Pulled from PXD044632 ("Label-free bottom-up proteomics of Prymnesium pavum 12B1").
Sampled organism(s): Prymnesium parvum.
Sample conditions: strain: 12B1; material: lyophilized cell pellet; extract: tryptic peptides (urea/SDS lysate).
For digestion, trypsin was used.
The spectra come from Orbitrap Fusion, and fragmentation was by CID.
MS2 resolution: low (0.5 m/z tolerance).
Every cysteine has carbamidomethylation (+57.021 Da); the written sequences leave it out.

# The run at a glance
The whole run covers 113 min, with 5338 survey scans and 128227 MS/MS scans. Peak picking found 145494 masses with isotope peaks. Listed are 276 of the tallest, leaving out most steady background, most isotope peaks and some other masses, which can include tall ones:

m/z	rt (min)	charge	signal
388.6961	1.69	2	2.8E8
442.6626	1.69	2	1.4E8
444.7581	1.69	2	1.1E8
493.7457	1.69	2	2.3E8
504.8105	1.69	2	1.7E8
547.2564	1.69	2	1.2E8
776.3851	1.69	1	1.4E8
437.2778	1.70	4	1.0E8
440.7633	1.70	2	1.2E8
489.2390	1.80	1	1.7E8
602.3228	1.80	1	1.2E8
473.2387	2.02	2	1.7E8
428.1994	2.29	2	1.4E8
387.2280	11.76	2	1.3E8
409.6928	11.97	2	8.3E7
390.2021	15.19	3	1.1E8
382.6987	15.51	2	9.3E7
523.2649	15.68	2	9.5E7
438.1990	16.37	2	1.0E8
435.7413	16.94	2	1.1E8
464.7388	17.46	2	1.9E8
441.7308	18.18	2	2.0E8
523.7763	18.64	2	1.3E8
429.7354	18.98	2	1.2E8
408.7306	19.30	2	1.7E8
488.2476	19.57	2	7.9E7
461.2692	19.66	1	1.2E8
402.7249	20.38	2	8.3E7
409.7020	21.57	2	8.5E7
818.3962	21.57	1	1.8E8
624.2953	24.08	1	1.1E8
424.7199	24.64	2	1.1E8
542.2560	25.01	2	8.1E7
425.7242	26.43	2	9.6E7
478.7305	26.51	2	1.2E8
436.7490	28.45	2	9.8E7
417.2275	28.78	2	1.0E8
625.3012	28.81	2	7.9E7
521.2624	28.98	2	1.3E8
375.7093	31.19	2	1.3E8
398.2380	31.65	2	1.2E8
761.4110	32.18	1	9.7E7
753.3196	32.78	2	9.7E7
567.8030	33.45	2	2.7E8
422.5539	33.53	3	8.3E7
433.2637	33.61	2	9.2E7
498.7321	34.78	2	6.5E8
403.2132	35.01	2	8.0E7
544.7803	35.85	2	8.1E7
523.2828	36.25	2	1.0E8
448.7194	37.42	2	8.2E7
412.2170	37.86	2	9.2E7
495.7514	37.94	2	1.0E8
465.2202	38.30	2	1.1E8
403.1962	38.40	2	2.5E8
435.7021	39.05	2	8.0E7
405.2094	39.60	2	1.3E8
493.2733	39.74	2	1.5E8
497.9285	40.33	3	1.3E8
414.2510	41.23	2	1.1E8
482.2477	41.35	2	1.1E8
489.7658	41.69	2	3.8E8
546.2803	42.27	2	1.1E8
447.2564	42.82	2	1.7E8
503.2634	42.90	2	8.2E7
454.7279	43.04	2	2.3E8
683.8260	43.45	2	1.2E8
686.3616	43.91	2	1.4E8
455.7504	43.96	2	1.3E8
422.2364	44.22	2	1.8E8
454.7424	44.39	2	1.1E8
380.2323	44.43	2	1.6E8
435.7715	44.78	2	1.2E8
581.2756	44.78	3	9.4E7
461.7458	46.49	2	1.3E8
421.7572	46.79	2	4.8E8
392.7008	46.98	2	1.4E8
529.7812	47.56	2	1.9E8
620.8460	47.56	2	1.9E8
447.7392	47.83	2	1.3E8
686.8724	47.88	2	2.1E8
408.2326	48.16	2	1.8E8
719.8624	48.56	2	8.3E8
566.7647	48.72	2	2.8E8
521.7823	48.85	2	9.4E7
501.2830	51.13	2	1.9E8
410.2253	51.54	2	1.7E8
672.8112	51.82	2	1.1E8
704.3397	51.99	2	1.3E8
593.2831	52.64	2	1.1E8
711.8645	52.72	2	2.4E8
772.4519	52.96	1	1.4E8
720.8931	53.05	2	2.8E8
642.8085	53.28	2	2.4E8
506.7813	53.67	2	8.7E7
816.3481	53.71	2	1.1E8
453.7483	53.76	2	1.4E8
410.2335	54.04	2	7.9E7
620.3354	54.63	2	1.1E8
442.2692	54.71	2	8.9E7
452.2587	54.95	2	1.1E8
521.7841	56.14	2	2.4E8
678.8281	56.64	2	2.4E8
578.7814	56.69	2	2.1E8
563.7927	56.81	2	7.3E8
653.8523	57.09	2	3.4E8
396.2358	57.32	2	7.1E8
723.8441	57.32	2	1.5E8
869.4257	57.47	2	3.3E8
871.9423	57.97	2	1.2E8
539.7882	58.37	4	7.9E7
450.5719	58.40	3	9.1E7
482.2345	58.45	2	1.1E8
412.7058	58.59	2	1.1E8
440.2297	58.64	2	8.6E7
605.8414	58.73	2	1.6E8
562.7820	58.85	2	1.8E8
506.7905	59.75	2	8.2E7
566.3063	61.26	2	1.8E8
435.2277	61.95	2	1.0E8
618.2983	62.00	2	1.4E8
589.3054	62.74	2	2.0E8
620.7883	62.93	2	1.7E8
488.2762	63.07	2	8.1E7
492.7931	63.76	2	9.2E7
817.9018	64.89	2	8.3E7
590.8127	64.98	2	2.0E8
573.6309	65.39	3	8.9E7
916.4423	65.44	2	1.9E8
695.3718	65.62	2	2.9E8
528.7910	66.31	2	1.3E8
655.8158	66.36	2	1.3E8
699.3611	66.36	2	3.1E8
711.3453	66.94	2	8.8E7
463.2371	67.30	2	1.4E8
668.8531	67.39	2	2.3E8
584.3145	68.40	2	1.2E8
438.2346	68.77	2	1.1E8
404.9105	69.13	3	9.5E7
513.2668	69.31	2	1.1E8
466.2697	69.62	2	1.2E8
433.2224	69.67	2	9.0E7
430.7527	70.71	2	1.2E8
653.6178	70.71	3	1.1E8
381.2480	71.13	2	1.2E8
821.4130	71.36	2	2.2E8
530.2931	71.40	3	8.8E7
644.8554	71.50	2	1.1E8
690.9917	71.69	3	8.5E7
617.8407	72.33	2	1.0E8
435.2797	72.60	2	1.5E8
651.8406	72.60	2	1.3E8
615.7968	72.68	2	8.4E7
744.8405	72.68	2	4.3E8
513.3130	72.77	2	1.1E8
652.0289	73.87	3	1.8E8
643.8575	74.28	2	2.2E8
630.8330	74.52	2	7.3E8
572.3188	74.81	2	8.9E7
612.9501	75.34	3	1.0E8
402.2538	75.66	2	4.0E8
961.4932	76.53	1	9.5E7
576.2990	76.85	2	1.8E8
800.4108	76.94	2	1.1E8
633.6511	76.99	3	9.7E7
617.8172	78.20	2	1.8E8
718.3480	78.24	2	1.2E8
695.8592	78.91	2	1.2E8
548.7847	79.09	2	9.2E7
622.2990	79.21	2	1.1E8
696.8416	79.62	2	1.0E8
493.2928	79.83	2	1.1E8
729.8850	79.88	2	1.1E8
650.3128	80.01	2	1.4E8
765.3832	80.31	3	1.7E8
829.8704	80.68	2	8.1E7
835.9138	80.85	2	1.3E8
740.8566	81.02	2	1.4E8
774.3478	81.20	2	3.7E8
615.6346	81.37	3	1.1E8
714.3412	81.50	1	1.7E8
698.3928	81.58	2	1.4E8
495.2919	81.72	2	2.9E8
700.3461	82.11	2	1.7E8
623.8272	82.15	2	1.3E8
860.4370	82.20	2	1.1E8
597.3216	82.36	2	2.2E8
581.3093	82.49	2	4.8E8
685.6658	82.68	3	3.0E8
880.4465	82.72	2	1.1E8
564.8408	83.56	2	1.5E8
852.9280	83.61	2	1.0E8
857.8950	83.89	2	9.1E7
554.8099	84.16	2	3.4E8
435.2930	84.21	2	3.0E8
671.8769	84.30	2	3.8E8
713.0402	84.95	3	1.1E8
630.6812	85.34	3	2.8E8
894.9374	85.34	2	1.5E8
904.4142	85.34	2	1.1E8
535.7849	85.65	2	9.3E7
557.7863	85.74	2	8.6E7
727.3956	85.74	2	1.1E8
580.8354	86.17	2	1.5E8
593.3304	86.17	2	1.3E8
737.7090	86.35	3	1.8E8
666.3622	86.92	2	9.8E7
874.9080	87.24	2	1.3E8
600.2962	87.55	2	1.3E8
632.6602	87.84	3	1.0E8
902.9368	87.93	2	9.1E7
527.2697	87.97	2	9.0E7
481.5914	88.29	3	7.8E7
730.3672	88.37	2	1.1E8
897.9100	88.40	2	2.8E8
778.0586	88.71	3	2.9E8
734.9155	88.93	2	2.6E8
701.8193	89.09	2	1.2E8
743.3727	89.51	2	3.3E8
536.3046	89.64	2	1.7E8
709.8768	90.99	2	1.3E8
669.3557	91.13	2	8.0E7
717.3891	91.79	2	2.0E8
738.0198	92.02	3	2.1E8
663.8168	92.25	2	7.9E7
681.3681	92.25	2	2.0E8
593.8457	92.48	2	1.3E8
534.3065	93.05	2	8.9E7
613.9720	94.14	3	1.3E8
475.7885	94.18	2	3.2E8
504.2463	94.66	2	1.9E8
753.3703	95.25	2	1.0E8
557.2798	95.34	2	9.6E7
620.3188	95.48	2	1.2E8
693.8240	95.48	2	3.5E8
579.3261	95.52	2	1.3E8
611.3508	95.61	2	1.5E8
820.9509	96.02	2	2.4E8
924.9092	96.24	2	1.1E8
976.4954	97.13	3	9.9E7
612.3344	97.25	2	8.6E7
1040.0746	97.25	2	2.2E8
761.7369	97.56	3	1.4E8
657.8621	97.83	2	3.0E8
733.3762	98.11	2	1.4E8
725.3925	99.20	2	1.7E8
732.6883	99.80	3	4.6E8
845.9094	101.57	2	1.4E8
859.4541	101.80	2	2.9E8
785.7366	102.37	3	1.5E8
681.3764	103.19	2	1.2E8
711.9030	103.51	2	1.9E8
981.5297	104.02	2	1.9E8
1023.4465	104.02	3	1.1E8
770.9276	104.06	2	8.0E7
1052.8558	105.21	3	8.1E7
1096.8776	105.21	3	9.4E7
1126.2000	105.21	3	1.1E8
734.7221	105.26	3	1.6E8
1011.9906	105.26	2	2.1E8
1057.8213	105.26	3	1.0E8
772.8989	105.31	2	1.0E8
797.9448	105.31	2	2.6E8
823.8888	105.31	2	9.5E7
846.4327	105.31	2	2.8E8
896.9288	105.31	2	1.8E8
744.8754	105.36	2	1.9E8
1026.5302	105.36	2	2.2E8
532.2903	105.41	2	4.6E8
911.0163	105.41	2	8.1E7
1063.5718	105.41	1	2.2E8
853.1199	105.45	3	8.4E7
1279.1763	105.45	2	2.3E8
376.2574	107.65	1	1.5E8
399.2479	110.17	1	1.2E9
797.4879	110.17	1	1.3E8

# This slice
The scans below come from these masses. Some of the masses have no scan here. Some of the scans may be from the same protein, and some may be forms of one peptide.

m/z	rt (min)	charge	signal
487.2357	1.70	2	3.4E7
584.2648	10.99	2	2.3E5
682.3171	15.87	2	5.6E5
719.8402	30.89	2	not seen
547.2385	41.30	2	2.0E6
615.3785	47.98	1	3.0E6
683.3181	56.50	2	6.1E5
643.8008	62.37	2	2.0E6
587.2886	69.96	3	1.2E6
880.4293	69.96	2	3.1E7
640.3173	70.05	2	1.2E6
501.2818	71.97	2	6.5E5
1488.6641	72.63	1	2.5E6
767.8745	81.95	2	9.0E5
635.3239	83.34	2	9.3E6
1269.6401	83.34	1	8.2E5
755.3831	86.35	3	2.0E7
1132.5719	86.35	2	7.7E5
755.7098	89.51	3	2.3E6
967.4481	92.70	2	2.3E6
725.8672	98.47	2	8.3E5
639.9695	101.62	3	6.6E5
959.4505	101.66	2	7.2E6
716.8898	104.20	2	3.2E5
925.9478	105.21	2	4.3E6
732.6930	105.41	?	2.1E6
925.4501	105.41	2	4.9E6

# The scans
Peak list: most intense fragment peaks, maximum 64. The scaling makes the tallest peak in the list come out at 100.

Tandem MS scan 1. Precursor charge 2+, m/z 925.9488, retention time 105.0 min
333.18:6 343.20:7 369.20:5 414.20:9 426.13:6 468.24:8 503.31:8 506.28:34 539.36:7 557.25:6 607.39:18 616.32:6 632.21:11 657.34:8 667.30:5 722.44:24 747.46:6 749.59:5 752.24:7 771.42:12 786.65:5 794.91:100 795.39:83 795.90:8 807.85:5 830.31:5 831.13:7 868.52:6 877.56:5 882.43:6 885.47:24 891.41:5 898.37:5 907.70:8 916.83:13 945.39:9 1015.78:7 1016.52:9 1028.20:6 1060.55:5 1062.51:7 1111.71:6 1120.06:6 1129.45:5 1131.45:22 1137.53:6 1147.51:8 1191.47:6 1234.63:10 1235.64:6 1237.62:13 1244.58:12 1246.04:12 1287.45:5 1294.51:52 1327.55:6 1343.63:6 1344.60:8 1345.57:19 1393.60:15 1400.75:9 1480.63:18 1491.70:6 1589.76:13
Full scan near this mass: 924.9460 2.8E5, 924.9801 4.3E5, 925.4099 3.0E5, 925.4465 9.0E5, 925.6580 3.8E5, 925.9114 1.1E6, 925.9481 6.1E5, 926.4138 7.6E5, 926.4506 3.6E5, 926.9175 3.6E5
Matches:
  NFPGSLSSDVVDEAVWK picked at isotope +1 - confident, 99%
Matched peaks: 333.18: y2 | 632.21: y5 | 747.46: y6 | 945.39: y8 | 1060.55: y9 | 1147.51: y10 | 1234.63: y11 | 1491.70: y14 | 794.91: y15²⁺ | 868.52: y16²⁺ | 616.32: b6 | 414.20: y3-H2O | 1129.45: y10-H2O | 503.31: y4 or b5 | 1235.64: y11 M+1

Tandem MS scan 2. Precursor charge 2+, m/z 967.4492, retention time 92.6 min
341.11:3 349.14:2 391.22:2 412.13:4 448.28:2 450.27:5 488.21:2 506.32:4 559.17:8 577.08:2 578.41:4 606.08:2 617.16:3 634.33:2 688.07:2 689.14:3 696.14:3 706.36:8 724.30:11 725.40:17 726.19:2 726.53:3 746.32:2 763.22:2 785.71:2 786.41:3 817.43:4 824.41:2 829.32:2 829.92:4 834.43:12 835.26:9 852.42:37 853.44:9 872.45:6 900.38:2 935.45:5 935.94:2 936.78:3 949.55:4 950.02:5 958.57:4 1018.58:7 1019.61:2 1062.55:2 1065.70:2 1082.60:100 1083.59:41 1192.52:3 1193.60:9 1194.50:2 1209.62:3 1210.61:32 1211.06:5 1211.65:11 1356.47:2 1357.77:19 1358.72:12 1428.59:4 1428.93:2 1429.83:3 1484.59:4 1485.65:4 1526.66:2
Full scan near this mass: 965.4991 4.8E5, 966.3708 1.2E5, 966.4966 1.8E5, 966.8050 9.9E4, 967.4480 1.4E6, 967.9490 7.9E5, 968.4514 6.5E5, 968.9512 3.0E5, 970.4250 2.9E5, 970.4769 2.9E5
Matches:
  FEGGDAFQPLM(+15.99)FQTTTK - confident, 99%
Matched peaks: 349.14: y3 | 450.27: y4 | 578.41: y5 | 725.40: y6 | 872.45: y7 | 1082.60: y9 | 1210.61: y10 | 1357.77: y11 | 391.22: b4 | 506.32: b5 | 724.30: b7 | 852.42: b8 | 949.55: b9 | 1062.55: b10 | 1209.62: b11 | 1484.59: b13 | 1193.60: y10-NH3 | 1526.66: y13-NH3 | 488.21: b5-H2O | 559.17: b6-H2O | 706.36: b7-H2O | 834.43: b8-H2O | 1192.52: b11-NH3 | 824.41: a8 | 958.57: precursor-H2O²⁺ | 853.44: b8 M+1 | 1083.59: y9 M+1 | 1194.50: y10-NH3 M+1 | 1358.72: y11 M+1 | 1485.65: b13 M+1

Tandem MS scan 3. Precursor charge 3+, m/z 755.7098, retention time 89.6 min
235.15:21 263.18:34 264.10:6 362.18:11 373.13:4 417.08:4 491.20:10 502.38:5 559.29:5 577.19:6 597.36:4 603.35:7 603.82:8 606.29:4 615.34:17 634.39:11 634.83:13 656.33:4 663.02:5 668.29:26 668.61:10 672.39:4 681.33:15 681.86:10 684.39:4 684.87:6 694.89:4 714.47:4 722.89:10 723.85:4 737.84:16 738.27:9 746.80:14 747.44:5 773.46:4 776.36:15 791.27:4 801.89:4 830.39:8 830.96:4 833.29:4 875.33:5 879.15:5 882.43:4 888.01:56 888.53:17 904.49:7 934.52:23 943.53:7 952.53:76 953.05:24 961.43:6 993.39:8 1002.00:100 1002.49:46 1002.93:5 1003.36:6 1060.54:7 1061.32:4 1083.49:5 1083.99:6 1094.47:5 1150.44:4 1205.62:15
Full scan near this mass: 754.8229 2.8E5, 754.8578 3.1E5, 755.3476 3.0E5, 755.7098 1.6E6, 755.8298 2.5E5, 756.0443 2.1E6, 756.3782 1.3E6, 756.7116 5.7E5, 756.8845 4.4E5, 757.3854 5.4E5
Matches:
  VYVEN(+0.98)GQLRPFSCVIETPR - confident, 98%
Matched peaks: 373.13: y3 | 502.38: y4 | 615.34: y5 | 714.47: y6 | 961.43: y8 | 1205.62: y10 | 603.35: y10²⁺ | 681.33: y11²⁺ | 737.84: y12²⁺ | 801.89: y13²⁺ | 830.39: y14²⁺ | 888.01: y15²⁺ | 952.53: y16²⁺ | 1002.00: y17²⁺ | 668.29: y17³⁺ | 1083.49: y18²⁺ | 722.89: y18³⁺ | 263.18: b2 | 362.18: b3 | 491.20: b4 | 606.29: b5 | 791.27: b7 | 904.49: b8 | 1060.54: b9 | 776.36: b13²⁺ | 882.43: b15²⁺ | 597.36: y5-H2O | 672.39: y11-H2O²⁺ | 235.15: a2

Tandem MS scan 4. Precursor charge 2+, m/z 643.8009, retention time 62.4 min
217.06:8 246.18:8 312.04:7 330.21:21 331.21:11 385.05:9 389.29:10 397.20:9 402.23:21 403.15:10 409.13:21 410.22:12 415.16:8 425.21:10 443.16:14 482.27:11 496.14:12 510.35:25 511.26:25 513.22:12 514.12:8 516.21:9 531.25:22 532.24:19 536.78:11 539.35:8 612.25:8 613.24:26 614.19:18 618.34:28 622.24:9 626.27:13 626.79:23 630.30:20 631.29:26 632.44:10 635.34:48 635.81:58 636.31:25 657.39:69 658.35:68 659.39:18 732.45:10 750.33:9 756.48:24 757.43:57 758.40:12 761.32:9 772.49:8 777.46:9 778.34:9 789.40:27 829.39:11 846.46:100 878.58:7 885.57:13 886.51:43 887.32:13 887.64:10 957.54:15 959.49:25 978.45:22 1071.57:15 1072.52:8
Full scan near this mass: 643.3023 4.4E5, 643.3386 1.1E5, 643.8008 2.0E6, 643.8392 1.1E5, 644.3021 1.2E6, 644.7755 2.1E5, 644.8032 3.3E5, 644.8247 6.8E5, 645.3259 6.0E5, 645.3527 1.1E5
Matches:
  TDNAEVFTYAR - confident, 99%
Matched peaks: 246.18: y2 | 409.13: y3 | 510.35: y4 | 657.39: y5 | 756.48: y6 | 885.57: y7 | 217.06: b2 | 331.21: b3 | 402.23: b4 | 531.25: b5 | 630.30: b6 | 777.46: b7 | 878.58: b8 | 513.22: b5-H2O | 612.25: b6-H2O

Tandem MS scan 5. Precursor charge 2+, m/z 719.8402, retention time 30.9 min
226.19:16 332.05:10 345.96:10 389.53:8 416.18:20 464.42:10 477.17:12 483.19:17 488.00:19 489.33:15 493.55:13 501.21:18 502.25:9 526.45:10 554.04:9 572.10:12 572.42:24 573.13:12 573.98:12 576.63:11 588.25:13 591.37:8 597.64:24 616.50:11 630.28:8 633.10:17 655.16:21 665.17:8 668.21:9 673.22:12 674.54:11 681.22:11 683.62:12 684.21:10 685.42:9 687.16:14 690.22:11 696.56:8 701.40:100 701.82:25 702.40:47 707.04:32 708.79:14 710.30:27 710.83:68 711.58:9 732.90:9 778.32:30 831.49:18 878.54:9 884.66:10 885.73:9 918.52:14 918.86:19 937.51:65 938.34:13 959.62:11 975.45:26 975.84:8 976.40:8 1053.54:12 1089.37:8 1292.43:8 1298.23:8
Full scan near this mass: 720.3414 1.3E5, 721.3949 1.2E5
Matches:
  YSVNGSGTTPEAQK - confident, 99%
Matched peaks: 572.42: y5 | 673.22: y6 | 831.49: y8 | 918.52: y9 | 975.45: y10 | 1089.37: y11 | 464.42: b4 | 665.17: b7 | 591.37: b6-NH3 | 710.83: precursor-H2O²⁺

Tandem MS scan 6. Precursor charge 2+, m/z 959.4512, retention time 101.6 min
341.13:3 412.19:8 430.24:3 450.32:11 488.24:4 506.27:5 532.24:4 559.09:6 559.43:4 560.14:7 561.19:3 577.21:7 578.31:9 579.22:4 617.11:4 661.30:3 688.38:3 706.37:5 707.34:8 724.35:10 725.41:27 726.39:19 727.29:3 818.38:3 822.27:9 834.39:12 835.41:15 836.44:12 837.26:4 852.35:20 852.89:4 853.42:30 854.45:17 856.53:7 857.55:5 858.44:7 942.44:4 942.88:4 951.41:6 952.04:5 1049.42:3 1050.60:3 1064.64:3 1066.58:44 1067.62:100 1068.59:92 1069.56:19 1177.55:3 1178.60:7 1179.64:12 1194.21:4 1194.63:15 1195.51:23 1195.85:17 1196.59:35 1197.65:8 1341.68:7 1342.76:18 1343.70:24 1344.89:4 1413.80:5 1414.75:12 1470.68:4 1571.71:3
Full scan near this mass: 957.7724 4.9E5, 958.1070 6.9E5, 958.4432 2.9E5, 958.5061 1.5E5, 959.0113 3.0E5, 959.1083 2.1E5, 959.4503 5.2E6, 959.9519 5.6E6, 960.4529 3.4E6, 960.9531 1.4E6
Against scan 2, the neutral mass is about 16.00 Da lighter. The peaks in common include scan 2's b5, b7, b8, y4, y5 and y6. Shifted by that mass: scan 2's y7 to 856.53, y9 to 1066.58, y10 to 1194.63, y11 to 1341.68.
Matches:
  FEGGDAFQPLMFQTTTK - confident, 99%
Matched peaks: 450.32: y4 | 578.31: y5 | 725.41: y6 | 856.53: y7 | 1066.58: y9 | 1194.63: y10 | 1341.68: y11 | 506.27: b5 | 577.21: b6 | 724.35: b7 | 852.35: b8 | 1177.55: y10-NH3 | 488.24: b5-H2O | 559.09: b6-H2O | 706.37: b7-H2O | 834.39: b8-H2O | 835.41: b8-NH3 | 579.22: y5 M+1 | 857.55: y7 M+1

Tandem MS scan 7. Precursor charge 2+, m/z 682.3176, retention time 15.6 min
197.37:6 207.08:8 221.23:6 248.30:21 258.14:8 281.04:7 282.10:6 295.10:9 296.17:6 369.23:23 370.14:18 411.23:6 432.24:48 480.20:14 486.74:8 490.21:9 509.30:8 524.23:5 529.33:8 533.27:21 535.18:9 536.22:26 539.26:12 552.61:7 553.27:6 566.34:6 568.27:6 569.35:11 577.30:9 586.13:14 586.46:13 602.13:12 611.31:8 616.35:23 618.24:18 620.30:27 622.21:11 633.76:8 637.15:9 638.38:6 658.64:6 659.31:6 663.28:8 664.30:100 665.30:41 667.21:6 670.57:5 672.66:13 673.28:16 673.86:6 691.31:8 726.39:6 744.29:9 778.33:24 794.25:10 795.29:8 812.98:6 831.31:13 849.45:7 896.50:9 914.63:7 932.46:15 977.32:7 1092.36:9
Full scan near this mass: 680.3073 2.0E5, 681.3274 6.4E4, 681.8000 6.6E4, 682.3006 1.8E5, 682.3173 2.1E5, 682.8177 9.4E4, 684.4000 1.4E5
Matches:
  AAEDQASASTPSTK - confident, 99%
Matched peaks: 432.24: y4 | 533.27: y5 | 620.30: y6 | 691.31: y7 | 778.33: y8 | 849.45: y9 | 1092.36: y11 | 611.31: y12²⁺ | 586.13: b6 | 744.29: b8 | 831.31: b9 | 932.46: b10 | 369.23: b4-H2O | 568.27: b6-H2O | 569.35: b6-NH3 | 726.39: b8-H2O

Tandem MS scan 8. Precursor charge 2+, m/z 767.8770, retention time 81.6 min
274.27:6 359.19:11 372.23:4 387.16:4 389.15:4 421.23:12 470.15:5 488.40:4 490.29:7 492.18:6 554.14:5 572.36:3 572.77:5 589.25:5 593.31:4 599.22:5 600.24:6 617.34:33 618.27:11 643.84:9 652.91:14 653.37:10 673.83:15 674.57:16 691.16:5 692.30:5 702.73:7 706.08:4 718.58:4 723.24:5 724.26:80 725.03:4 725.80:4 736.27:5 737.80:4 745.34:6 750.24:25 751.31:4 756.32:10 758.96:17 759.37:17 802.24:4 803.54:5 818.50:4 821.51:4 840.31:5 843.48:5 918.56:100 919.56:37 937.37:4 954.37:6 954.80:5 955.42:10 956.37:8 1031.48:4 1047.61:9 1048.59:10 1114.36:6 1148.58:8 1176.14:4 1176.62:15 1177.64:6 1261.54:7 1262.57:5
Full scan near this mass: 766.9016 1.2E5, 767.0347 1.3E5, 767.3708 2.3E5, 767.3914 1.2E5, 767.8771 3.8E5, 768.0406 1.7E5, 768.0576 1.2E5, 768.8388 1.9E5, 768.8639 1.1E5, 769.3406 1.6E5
Matches:
  VMQEEPESLAFVR - confident, 99%
Matched peaks: 274.27: y2 | 421.23: y3 | 492.18: y4 | 821.51: y7 | 918.56: y8 | 1047.61: y9 | 1176.62: y10 | 652.91: y11²⁺ | 359.19: b3 | 617.34: b5 | 843.48: b7 | 1261.54: b11 | 803.54: y7-H2O | 643.84: y11-H2O²⁺ | 470.15: b4-H2O | 599.22: b5-H2O | 600.24: b5-NH3 | 589.25: a5 | 758.96: precursor-H2O²⁺ | 618.27: b5 M+1 | 919.56: y8 M+1 | 1177.64: y10 M+1 | 1262.57: b11 M+1

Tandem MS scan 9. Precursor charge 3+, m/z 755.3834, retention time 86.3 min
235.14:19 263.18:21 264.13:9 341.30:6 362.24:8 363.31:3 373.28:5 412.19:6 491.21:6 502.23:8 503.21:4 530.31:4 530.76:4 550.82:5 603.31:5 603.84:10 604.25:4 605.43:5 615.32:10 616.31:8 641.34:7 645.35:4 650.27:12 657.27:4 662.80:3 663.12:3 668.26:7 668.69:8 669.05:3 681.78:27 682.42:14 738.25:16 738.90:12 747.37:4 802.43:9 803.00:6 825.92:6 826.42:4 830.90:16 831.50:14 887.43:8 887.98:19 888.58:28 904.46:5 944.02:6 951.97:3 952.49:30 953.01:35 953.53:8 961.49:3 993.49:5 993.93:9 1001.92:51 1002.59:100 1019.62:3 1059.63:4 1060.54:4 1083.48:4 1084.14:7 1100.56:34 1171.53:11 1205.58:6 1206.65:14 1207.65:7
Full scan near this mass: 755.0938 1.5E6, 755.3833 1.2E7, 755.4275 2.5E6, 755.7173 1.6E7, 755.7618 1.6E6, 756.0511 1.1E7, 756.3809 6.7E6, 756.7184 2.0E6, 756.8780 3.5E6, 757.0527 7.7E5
Relative to scan 3, the neutral mass is about 0.98 Da lighter. Shared peaks include that scan's y4, y5, y8, y10, y10²⁺, y11²⁺, y12²⁺ and y17²⁺.
Matches:
  VYVENGQLRPFSCVIETPR - confident, 99%
Matched peaks: 373.28: y3 | 502.23: y4 | 615.32: y5 | 961.49: y8 | 1205.58: y10 | 603.31: y10²⁺ | 681.78: y11²⁺ | 738.25: y12²⁺ | 830.90: y14²⁺ | 887.43: y15²⁺ | 951.97: y16²⁺ | 1001.92: y17²⁺ | 263.18: b2 | 362.24: b3 | 491.21: b4 | 605.43: b5 | 1059.63: b9 | 530.31: b9²⁺ | 645.35: b6-NH3 | 235.14: a2

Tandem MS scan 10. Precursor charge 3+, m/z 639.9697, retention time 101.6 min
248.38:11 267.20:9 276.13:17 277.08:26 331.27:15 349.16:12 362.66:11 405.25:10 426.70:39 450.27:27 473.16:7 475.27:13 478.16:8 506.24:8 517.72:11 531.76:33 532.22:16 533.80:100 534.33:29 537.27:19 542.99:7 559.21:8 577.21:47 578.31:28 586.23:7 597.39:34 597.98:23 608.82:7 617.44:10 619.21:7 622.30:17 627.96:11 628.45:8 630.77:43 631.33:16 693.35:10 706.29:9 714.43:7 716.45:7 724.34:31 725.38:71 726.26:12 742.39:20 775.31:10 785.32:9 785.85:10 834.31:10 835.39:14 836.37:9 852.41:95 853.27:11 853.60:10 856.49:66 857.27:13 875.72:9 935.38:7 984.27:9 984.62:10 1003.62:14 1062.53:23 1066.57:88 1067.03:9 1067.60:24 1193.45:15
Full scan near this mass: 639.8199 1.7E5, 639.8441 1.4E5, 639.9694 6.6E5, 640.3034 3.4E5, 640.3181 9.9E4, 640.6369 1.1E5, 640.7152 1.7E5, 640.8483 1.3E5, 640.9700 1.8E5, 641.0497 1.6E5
Same neutral mass as scan 6, at another charge and at about the same time. Recurring here: scan 6's b6, b7, b8, y4, y5, y6, y7 and y9.
Matches:
  FEGGDAFQPLMFQTTTK - confident, 99%
Matched peaks: 349.16: y3 | 450.27: y4 | 578.31: y5 | 725.38: y6 | 856.49: y7 | 1066.57: y9 | 533.80: y9²⁺ | 597.98: y10²⁺ | 277.08: b2 | 506.24: b5 | 577.21: b6 | 724.34: b7 | 852.41: b8 | 426.70: b8²⁺ | 475.27: b9²⁺ | 1062.53: b10 | 531.76: b10²⁺ | 1193.45: b11 | 597.39: b11²⁺ | 785.85: b14²⁺ | 559.21: b6-H2O | 706.29: b7-H2O | 834.31: b8-H2O | 478.16: a5 | 726.26: y6 M+1 | 853.27: b8 M+1

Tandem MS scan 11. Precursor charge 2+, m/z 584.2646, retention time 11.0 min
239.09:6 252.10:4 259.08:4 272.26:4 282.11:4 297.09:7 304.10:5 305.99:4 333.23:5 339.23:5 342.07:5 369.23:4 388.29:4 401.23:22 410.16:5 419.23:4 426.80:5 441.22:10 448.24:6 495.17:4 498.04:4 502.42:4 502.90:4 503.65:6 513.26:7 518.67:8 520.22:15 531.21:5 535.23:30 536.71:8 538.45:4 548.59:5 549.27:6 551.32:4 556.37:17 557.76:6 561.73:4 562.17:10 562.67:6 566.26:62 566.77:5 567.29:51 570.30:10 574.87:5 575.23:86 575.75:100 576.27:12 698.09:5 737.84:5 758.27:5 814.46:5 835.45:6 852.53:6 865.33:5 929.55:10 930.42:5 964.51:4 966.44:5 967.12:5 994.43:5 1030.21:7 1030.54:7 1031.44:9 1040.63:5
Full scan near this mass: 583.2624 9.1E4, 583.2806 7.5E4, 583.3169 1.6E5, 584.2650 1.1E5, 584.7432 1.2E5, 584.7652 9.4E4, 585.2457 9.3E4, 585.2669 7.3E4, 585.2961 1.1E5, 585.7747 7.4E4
Matches:
  HTDSSTFSTGK - confident, 99%
Matched peaks: 814.46: y8 | 929.55: y9 | 1030.54: y10 | 239.09: b2 | 441.22: b4 | 964.51: b9 | 758.27: b7-H2O | 575.23: precursor-H2O²⁺ | 930.42: y9 M+1

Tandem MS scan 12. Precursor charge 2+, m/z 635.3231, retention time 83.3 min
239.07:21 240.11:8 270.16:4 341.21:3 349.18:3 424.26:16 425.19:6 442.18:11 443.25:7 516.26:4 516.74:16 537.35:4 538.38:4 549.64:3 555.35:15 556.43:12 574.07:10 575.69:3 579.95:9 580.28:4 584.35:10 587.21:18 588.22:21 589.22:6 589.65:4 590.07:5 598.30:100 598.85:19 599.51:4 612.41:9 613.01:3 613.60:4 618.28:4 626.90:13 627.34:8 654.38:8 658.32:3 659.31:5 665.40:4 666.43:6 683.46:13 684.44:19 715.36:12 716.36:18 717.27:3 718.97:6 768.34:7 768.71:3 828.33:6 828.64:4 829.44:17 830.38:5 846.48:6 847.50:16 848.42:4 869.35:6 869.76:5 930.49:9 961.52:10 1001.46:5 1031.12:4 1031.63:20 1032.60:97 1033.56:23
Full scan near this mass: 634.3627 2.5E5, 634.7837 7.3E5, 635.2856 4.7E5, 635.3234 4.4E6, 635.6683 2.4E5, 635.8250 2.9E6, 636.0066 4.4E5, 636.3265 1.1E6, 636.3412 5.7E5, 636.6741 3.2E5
Matches:
  VVAATLGAYNAYG - confident, 99%
Matched peaks: 239.07: y2 | 587.21: y5 | 658.32: y6 | 715.36: y7 | 828.33: y8 | 270.16: b3 | 341.21: b4 | 442.18: b5 | 555.35: b6 | 612.41: b7 | 683.46: b8 | 846.48: b9 | 1031.63: b11 | 537.35: b6-H2O | 665.40: b8-H2O | 424.26: y4 or b5-H2O

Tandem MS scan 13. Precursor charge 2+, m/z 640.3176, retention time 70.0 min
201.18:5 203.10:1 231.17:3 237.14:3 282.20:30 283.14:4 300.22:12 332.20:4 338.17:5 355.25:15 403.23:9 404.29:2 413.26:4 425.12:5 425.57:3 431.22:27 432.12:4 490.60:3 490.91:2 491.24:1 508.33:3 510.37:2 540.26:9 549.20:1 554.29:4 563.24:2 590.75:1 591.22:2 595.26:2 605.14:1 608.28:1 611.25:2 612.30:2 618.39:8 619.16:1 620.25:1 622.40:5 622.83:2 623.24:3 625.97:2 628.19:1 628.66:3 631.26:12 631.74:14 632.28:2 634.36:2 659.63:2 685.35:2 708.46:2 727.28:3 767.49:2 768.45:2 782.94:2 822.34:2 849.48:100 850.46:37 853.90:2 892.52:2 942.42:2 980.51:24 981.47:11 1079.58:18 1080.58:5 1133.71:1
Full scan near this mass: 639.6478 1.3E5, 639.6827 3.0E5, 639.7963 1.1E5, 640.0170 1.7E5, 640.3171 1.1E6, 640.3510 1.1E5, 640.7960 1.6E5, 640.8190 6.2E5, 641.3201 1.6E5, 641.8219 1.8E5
Matches:
  VTVMPDEGIYR - confident, 99%
Matched peaks: 338.17: y2 | 508.33: y4 | 849.48: y7 | 980.51: y8 | 490.91: y8²⁺ | 1079.58: y9 | 540.26: y9²⁺ | 201.18: b2 | 300.22: b3 | 431.22: b4 | 942.42: b9 | 282.20: b3-H2O | 413.26: b4-H2O | 403.23: a4 | 631.26: precursor-H2O²⁺ | 432.12: b4 M+1 | 850.46: y7 M+1 | 981.47: y8 M+1 | 1080.58: y9 M+1

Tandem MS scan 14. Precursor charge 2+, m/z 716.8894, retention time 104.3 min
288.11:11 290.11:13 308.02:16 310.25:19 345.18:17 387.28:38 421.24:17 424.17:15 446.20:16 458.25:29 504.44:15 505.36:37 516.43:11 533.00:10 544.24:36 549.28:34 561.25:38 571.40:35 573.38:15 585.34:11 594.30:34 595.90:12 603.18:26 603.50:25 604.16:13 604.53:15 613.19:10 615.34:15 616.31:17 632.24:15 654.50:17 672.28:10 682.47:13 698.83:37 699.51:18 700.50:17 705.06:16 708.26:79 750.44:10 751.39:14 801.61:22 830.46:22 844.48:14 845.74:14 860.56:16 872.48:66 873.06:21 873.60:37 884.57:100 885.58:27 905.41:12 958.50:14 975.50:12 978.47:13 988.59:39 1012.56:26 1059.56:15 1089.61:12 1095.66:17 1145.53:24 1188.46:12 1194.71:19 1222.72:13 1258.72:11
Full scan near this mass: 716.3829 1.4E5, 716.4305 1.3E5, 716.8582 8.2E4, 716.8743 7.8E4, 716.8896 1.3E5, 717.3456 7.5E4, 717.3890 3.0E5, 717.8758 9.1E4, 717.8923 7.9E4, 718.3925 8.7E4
Matches:
  GSYLQPLTDLGLR - confident, 99%
Matched peaks: 288.11: y2 | 345.18: y3 | 458.25: y4 | 573.38: y5 | 884.57: y8 | 1012.56: y9 | 308.02: b3 | 421.24: b4 | 549.28: b5 | 860.56: b8 | 975.50: b9 | 1145.53: b11 | 1258.72: b12 | 290.11: b3-H2O | 958.50: b9-NH3 | 708.26: precursor-H2O²⁺ | 885.58: y8 M+1

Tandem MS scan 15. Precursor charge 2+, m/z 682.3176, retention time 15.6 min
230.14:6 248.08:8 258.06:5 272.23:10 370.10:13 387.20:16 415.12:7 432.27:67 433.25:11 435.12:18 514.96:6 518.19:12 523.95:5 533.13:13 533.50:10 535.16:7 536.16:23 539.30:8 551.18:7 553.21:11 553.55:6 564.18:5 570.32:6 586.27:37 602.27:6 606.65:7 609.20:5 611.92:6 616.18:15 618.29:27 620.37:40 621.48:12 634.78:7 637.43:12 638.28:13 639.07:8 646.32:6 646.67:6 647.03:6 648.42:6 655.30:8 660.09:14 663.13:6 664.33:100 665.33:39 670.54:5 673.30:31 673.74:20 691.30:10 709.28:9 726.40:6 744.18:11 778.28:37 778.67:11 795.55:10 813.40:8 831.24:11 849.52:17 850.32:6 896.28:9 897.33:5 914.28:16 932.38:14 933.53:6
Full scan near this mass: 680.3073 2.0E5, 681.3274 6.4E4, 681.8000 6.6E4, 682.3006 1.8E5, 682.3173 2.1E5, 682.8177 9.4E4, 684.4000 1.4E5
Same precursor as scan 7 and at about the same time. Recurring here: scan 7's b9, b10, y4, y5, y6, y7, y8 and y9.
Matches:
  AAEDQASASTPSTK - confident, 99%
Matched peaks: 248.08: y2 | 432.27: y4 | 533.13: y5 | 620.37: y6 | 691.30: y7 | 778.28: y8 | 849.52: y9 | 647.03: y13²⁺ | 272.23: b3 | 387.20: b4 | 586.27: b6 | 744.18: b8 | 831.24: b9 | 932.38: b10 | 230.14: y2-H2O | 655.30: b7-H2O | 726.40: b8-H2O | 813.40: b9-H2O | 914.28: b10-H2O | 433.25: y4 M+1 | 621.48: y6 M+1 | 933.53: b10 M+1

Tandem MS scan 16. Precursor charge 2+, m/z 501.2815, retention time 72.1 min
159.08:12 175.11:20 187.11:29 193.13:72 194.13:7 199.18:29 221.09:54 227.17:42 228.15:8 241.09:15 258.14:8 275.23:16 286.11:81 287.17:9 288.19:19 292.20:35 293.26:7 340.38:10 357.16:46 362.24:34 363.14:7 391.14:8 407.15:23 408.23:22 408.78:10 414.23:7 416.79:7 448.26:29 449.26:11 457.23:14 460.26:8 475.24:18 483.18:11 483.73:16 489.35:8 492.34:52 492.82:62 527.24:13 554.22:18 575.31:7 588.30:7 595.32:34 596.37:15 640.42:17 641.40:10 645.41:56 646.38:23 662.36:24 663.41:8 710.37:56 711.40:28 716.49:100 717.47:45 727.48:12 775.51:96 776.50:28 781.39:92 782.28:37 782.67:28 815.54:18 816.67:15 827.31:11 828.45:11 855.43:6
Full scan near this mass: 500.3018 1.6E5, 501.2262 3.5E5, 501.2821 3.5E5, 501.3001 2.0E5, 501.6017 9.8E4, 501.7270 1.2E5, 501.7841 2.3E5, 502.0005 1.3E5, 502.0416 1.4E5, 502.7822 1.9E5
Matches:
  DAVAGLLSAGK - confident, 99%
Matched peaks: 275.23: y3 | 362.24: y4 | 475.24: y5 | 588.30: y6 | 645.41: y7 | 716.49: y8 | 815.54: y9 | 187.11: b2 | 286.11: b3 | 357.16: b4 | 414.23: b5 | 527.24: b6 | 640.42: b7 | 727.48: b8 | 855.43: b10 | 159.08: a2 | 492.34: precursor-H2O²⁺ | 363.14: y4 M+1 | 646.38: y7 M+1 | 717.47: y8 M+1

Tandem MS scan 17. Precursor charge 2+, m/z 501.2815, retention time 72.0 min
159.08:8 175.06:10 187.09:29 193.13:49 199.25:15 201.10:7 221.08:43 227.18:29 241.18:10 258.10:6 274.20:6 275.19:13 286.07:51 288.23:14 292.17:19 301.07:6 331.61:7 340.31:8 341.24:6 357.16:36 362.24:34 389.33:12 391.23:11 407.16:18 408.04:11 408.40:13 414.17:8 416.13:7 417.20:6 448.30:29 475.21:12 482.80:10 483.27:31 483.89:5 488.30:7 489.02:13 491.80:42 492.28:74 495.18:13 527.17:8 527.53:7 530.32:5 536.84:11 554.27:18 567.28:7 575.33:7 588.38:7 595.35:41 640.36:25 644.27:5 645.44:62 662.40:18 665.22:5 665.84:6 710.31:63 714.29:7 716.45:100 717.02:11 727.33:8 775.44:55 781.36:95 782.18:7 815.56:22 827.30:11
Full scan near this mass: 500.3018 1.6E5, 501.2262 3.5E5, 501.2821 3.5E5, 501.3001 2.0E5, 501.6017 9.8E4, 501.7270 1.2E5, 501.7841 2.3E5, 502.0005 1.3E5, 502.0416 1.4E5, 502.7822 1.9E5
Same precursor as scan 16 and at about the same time. Shared peaks include scan 16's b8, y3, y4, y5, y6, y7, y8 and y9.
Matches:
  DAVAGLLSAGK - confident, 99%
Matched peaks: 275.19: y3 | 362.24: y4 | 475.21: y5 | 588.38: y6 | 645.44: y7 | 716.45: y8 | 815.56: y9 | 187.09: b2 | 286.07: b3 | 357.16: b4 | 414.17: b5 | 527.17: b6 | 640.36: b7 | 727.33: b8 | 159.08: a2 | 492.28: precursor-H2O²⁺

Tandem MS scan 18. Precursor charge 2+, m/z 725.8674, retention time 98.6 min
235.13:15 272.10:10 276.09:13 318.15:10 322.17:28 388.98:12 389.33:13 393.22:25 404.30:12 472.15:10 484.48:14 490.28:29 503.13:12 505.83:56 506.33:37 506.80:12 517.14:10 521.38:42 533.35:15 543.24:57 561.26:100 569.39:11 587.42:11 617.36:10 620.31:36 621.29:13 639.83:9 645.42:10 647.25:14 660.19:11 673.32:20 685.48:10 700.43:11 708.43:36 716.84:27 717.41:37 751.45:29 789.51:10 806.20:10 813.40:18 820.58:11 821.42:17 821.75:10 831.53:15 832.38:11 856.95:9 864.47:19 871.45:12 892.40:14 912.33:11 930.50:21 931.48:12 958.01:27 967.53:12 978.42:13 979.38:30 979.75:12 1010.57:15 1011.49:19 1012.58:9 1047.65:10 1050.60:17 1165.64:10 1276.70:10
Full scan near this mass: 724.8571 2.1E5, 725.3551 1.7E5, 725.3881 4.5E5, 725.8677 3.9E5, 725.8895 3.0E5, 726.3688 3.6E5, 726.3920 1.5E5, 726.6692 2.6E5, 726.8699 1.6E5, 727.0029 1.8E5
Matches:
  TAVADELMVQAFR - confident, 98%
Matched peaks: 322.17: y2 | 393.22: y3 | 521.38: y4 | 620.31: y5 | 751.45: y6 | 864.47: y7 | 639.83: y11²⁺ | 272.10: b3 | 587.42: b6 | 700.43: b7 | 831.53: b8 | 930.50: b9 | 1276.70: b12 | 813.40: b8-H2O | 716.84: precursor-H2O²⁺ | 621.29: y5 M+1 | 931.48: b9 M+1

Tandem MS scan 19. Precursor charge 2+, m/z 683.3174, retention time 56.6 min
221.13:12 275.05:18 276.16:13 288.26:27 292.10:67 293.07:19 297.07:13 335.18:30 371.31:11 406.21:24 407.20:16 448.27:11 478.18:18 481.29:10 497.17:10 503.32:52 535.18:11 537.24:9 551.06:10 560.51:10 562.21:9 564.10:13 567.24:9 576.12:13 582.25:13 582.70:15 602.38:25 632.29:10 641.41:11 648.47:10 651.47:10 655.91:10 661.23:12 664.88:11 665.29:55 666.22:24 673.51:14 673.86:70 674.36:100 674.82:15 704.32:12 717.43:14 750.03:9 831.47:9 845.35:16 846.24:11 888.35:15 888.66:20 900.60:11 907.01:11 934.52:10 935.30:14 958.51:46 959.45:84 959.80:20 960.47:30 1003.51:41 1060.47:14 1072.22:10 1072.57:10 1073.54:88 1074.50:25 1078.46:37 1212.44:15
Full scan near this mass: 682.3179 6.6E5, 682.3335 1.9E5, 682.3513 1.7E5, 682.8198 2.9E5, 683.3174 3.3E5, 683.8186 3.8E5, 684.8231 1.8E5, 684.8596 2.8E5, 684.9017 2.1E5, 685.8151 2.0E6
Matches:
  TGGFDGNDVSQIR - confident, 99%
Matched peaks: 288.26: y2 | 503.32: y4 | 602.38: y5 | 717.43: y6 | 831.47: y7 | 888.35: y8 | 1003.51: y9 | 478.18: b5 | 535.18: b6 | 1078.46: b11 | 632.29: b7-NH3 | 845.35: b9-H2O | 1060.47: b11-H2O | 335.18: a4 | 674.36: precursor-H2O²⁺ | 846.24: b9-H2O M+1

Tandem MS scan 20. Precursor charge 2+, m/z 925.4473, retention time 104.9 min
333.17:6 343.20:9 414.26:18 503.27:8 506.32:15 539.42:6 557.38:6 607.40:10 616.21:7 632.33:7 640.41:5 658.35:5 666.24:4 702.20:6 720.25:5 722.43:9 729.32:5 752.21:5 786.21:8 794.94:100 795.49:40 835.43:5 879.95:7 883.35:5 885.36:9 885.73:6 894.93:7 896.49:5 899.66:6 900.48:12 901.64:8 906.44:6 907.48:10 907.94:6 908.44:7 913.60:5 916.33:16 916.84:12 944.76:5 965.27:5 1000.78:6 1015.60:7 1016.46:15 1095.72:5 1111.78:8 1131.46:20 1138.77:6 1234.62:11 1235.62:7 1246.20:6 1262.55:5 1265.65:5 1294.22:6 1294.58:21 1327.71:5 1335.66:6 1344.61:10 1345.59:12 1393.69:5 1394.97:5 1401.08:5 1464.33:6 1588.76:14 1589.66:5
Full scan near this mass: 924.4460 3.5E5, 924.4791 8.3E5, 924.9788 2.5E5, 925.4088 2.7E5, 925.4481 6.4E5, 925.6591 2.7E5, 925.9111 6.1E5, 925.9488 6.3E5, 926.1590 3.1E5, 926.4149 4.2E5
Matches:
  NFPGSLSSDVVDEAVWK - fairly confident, 90%
Matched peaks: 333.17: y2 | 632.33: y5 | 1234.62: y11 | 1588.76: y15 | 794.94: y15²⁺ | 616.21: b6 | 414.26: y3-H2O | 729.32: y6-H2O | 503.27: y4 or b5 | 916.33: precursor-H2O²⁺ | 1235.62: y11 M+1 | 1589.66: y15 M+1

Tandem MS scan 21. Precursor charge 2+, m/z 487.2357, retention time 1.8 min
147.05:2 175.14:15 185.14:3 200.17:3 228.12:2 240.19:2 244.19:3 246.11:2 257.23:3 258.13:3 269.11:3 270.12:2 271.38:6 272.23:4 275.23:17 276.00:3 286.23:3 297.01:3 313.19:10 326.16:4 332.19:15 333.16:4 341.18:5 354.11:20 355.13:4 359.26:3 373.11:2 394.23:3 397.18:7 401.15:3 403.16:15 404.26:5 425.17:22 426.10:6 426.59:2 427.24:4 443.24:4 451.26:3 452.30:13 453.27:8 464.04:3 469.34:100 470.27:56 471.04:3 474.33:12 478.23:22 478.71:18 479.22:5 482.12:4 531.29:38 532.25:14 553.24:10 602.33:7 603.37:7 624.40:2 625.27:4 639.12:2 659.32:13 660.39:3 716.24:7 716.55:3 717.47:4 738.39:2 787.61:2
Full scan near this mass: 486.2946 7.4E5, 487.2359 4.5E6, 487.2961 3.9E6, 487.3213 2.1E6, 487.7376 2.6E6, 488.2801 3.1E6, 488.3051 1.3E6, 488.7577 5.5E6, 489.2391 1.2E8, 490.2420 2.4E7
Matches:
  EGAGGAGAAGGAK - confident, 99%
Matched peaks: 147.05: y1 | 275.23: y3 | 332.19: y4 | 403.16: y5 | 474.33: y6 | 531.29: y7 | 602.33: y8 | 659.32: y9 | 443.24: b6 | 200.17: y2-H2O | 240.19: b3-H2O | 354.11: b5-H2O | 425.17: b6-H2O | 482.12: b7-H2O | 553.24: b8-H2O | 738.39: b11-H2O | 478.23: precursor-H2O²⁺ | 404.26: y5 M+1 | 426.10: b6-H2O M+1 | 532.25: y7 M+1 | 660.39: y9 M+1

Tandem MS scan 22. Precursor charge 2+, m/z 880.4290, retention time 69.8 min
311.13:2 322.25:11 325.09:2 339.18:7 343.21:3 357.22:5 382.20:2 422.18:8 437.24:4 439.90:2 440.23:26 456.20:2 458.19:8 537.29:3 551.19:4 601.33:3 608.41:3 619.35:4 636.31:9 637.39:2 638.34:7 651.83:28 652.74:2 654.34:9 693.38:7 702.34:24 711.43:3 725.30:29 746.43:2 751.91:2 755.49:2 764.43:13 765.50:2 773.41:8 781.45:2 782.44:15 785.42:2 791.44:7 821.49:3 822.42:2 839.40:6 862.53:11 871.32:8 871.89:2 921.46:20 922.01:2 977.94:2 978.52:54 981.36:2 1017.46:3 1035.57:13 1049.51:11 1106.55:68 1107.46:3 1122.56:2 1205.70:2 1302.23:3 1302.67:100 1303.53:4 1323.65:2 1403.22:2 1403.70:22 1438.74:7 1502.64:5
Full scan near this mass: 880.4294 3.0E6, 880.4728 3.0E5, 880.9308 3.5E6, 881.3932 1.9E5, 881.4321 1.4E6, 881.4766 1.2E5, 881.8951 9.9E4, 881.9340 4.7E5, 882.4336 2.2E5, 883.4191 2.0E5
Matches:
  EQVTPVGAGPVSSNDFR - confident, 99%
Matched peaks: 322.25: y2 | 437.24: y3 | 551.19: y4 | 638.34: y5 | 725.30: y6 | 921.46: y8 | 978.52: y9 | 1049.51: y10 | 1106.55: y11 | 1205.70: y12 | 1302.67: y13 | 651.83: y13²⁺ | 1403.70: y14 | 702.34: y14²⁺ | 1502.64: y15 | 357.22: b3 | 458.19: b4 | 654.34: b6 | 711.43: b7 | 782.44: b8 | 839.40: b9 | 1035.57: b11 | 1122.56: b12 | 1323.65: b14 | 1438.74: b15 | 339.18: b3-H2O | 440.23: b4-H2O | 537.29: b5-H2O | 636.31: b6-H2O | 693.38: b7-H2O | 764.43: b8-H2O | 821.49: b9-H2O | 1017.46: b11-H2O | 871.32: precursor-H2O²⁺ | 1107.46: y11 M+1 | 1303.53: y13 M+1

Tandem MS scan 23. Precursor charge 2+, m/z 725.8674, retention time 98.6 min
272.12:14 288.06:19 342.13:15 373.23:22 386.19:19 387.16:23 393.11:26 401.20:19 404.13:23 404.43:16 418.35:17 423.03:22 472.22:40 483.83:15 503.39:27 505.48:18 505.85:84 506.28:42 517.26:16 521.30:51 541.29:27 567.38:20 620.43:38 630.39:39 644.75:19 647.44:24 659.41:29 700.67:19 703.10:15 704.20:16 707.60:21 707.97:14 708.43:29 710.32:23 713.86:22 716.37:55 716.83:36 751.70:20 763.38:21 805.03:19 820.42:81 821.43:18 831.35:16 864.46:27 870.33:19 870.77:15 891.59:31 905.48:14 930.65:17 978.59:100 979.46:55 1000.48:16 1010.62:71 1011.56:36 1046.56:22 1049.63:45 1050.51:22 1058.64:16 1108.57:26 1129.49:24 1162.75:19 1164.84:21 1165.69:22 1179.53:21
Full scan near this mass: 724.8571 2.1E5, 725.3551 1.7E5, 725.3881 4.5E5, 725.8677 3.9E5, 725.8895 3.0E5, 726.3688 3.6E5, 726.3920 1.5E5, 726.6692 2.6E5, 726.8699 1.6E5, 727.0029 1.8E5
The same precursor as scan 18 and at about the same time. Shared peaks include scan 18's b3, b8, y3, y4, y5 and y7.
Matches:
  TAVADELMVQAFR - fairly confident, 95%
Matched peaks: 393.11: y3 | 521.30: y4 | 620.43: y5 | 864.46: y7 | 1108.57: y9 | 1179.53: y10 | 272.12: b3 | 831.35: b8 | 1058.64: b10 | 1129.49: b11 | 716.37: precursor-H2O²⁺

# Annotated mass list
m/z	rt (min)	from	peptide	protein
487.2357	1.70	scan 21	EGAGGAGAAGGAK	40S ribosomal protein S26 (A0AB34K530)
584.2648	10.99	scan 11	HTDSSTFSTGK	Septin-type G domain-containing protein (A0AB34J3U6)
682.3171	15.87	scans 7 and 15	AAEDQASASTPSTK	UBC core domain-containing protein (A0AB34J285)
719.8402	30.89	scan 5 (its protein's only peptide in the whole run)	YSVNGSGTTPEAQK	CS domain-containing protein (A0AB34JUF1) (rests on one peptide)
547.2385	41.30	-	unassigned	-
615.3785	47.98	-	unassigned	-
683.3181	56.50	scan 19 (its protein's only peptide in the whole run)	TGGFDGNDVSQIR	Peptidase M12A domain-containing protein (A0AB34IPT7) (rests on one peptide)
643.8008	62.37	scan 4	TDNAEVFTYAR	ER membrane protein complex subunit 2 (A0AB34JD48)
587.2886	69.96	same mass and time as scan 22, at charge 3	EQVTPVGAGPVSSNDFR	Beta-mannosidase (A0AB34JNF7)
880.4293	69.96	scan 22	EQVTPVGAGPVSSNDFR	Beta-mannosidase (A0AB34JNF7)
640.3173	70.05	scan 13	VTVMPDEGIYR	UBC core domain-containing protein (A0AB34J285)
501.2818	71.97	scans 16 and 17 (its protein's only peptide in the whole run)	DAVAGLLSAGK	Uncharacterized protein (A0AB34IDW0) (rests on one peptide)
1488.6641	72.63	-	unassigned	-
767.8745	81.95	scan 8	VMQEEPESLAFVR	Kinesin-like protein (A0AB34IKH0)
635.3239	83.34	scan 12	VVAATLGAYNAYG	Limiting CO2-inducible protein B/C beta carbonyic anhydrase domain-containing protein (A0AB34K479)
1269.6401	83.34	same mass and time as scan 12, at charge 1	VVAATLGAYNAYG	Limiting CO2-inducible protein B/C beta carbonyic anhydrase domain-containing protein (A0AB34K479)
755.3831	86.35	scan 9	VYVENGQLRPFSCVIETPR	Beta-mannosidase (A0AB34JNF7)
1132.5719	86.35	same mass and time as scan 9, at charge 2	VYVENGQLRPFSCVIETPR	Beta-mannosidase (A0AB34JNF7)
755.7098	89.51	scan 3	VYVEN(+0.98)GQLRPFSCVIETPR	Beta-mannosidase (A0AB34JNF7)
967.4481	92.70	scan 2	FEGGDAFQPLM(+15.99)FQTTTK	Limiting CO2-inducible protein B/C beta carbonyic anhydrase domain-containing protein (A0AB34K479)
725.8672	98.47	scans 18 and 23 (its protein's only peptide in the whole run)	TAVADELMVQAFR	Solute carrier family 40 protein (A0AB34J2S7) (rests on one peptide)
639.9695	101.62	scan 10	FEGGDAFQPLMFQTTTK	Limiting CO2-inducible protein B/C beta carbonyic anhydrase domain-containing protein (A0AB34K479)
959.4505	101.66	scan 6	FEGGDAFQPLMFQTTTK	Limiting CO2-inducible protein B/C beta carbonyic anhydrase domain-containing protein (A0AB34K479)
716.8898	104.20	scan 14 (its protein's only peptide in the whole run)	GSYLQPLTDLGLR	Uncharacterized protein (A0AB34IUX3) (rests on one peptide)
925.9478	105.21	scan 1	NFPGSLSSDVVDEAVWK picked at isotope +1	Limiting CO2-inducible protein B/C beta carbonyic anhydrase domain-containing protein (A0AB34K479)
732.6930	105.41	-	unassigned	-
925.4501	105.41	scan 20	NFPGSLSSDVVDEAVWK	Limiting CO2-inducible protein B/C beta carbonyic anhydrase domain-containing protein (A0AB34K479)

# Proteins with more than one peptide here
- Scans 1, 2, 6, 10, 12 and 20: 3 peptides of Limiting CO2-inducible protein B/C beta carbonyic anhydrase domain-containing protein (AB1Y20_009392, A0AB34K479). These scans cover residues 66-82, 277-293 and 324-336 of its 336 residues.
- Scans 3, 9 and 22: 2 peptides of Beta-mannosidase (AB1Y20_017481, A0AB34JNF7). These scans cover residues 23-39 and 104-122 of its 272 residues.
- Scans 7, 13 and 15: 2 peptides of UBC core domain-containing protein (AB1Y20_006256, A0AB34J285). These scans cover residues 18-31 and 69-79 of its 193 residues.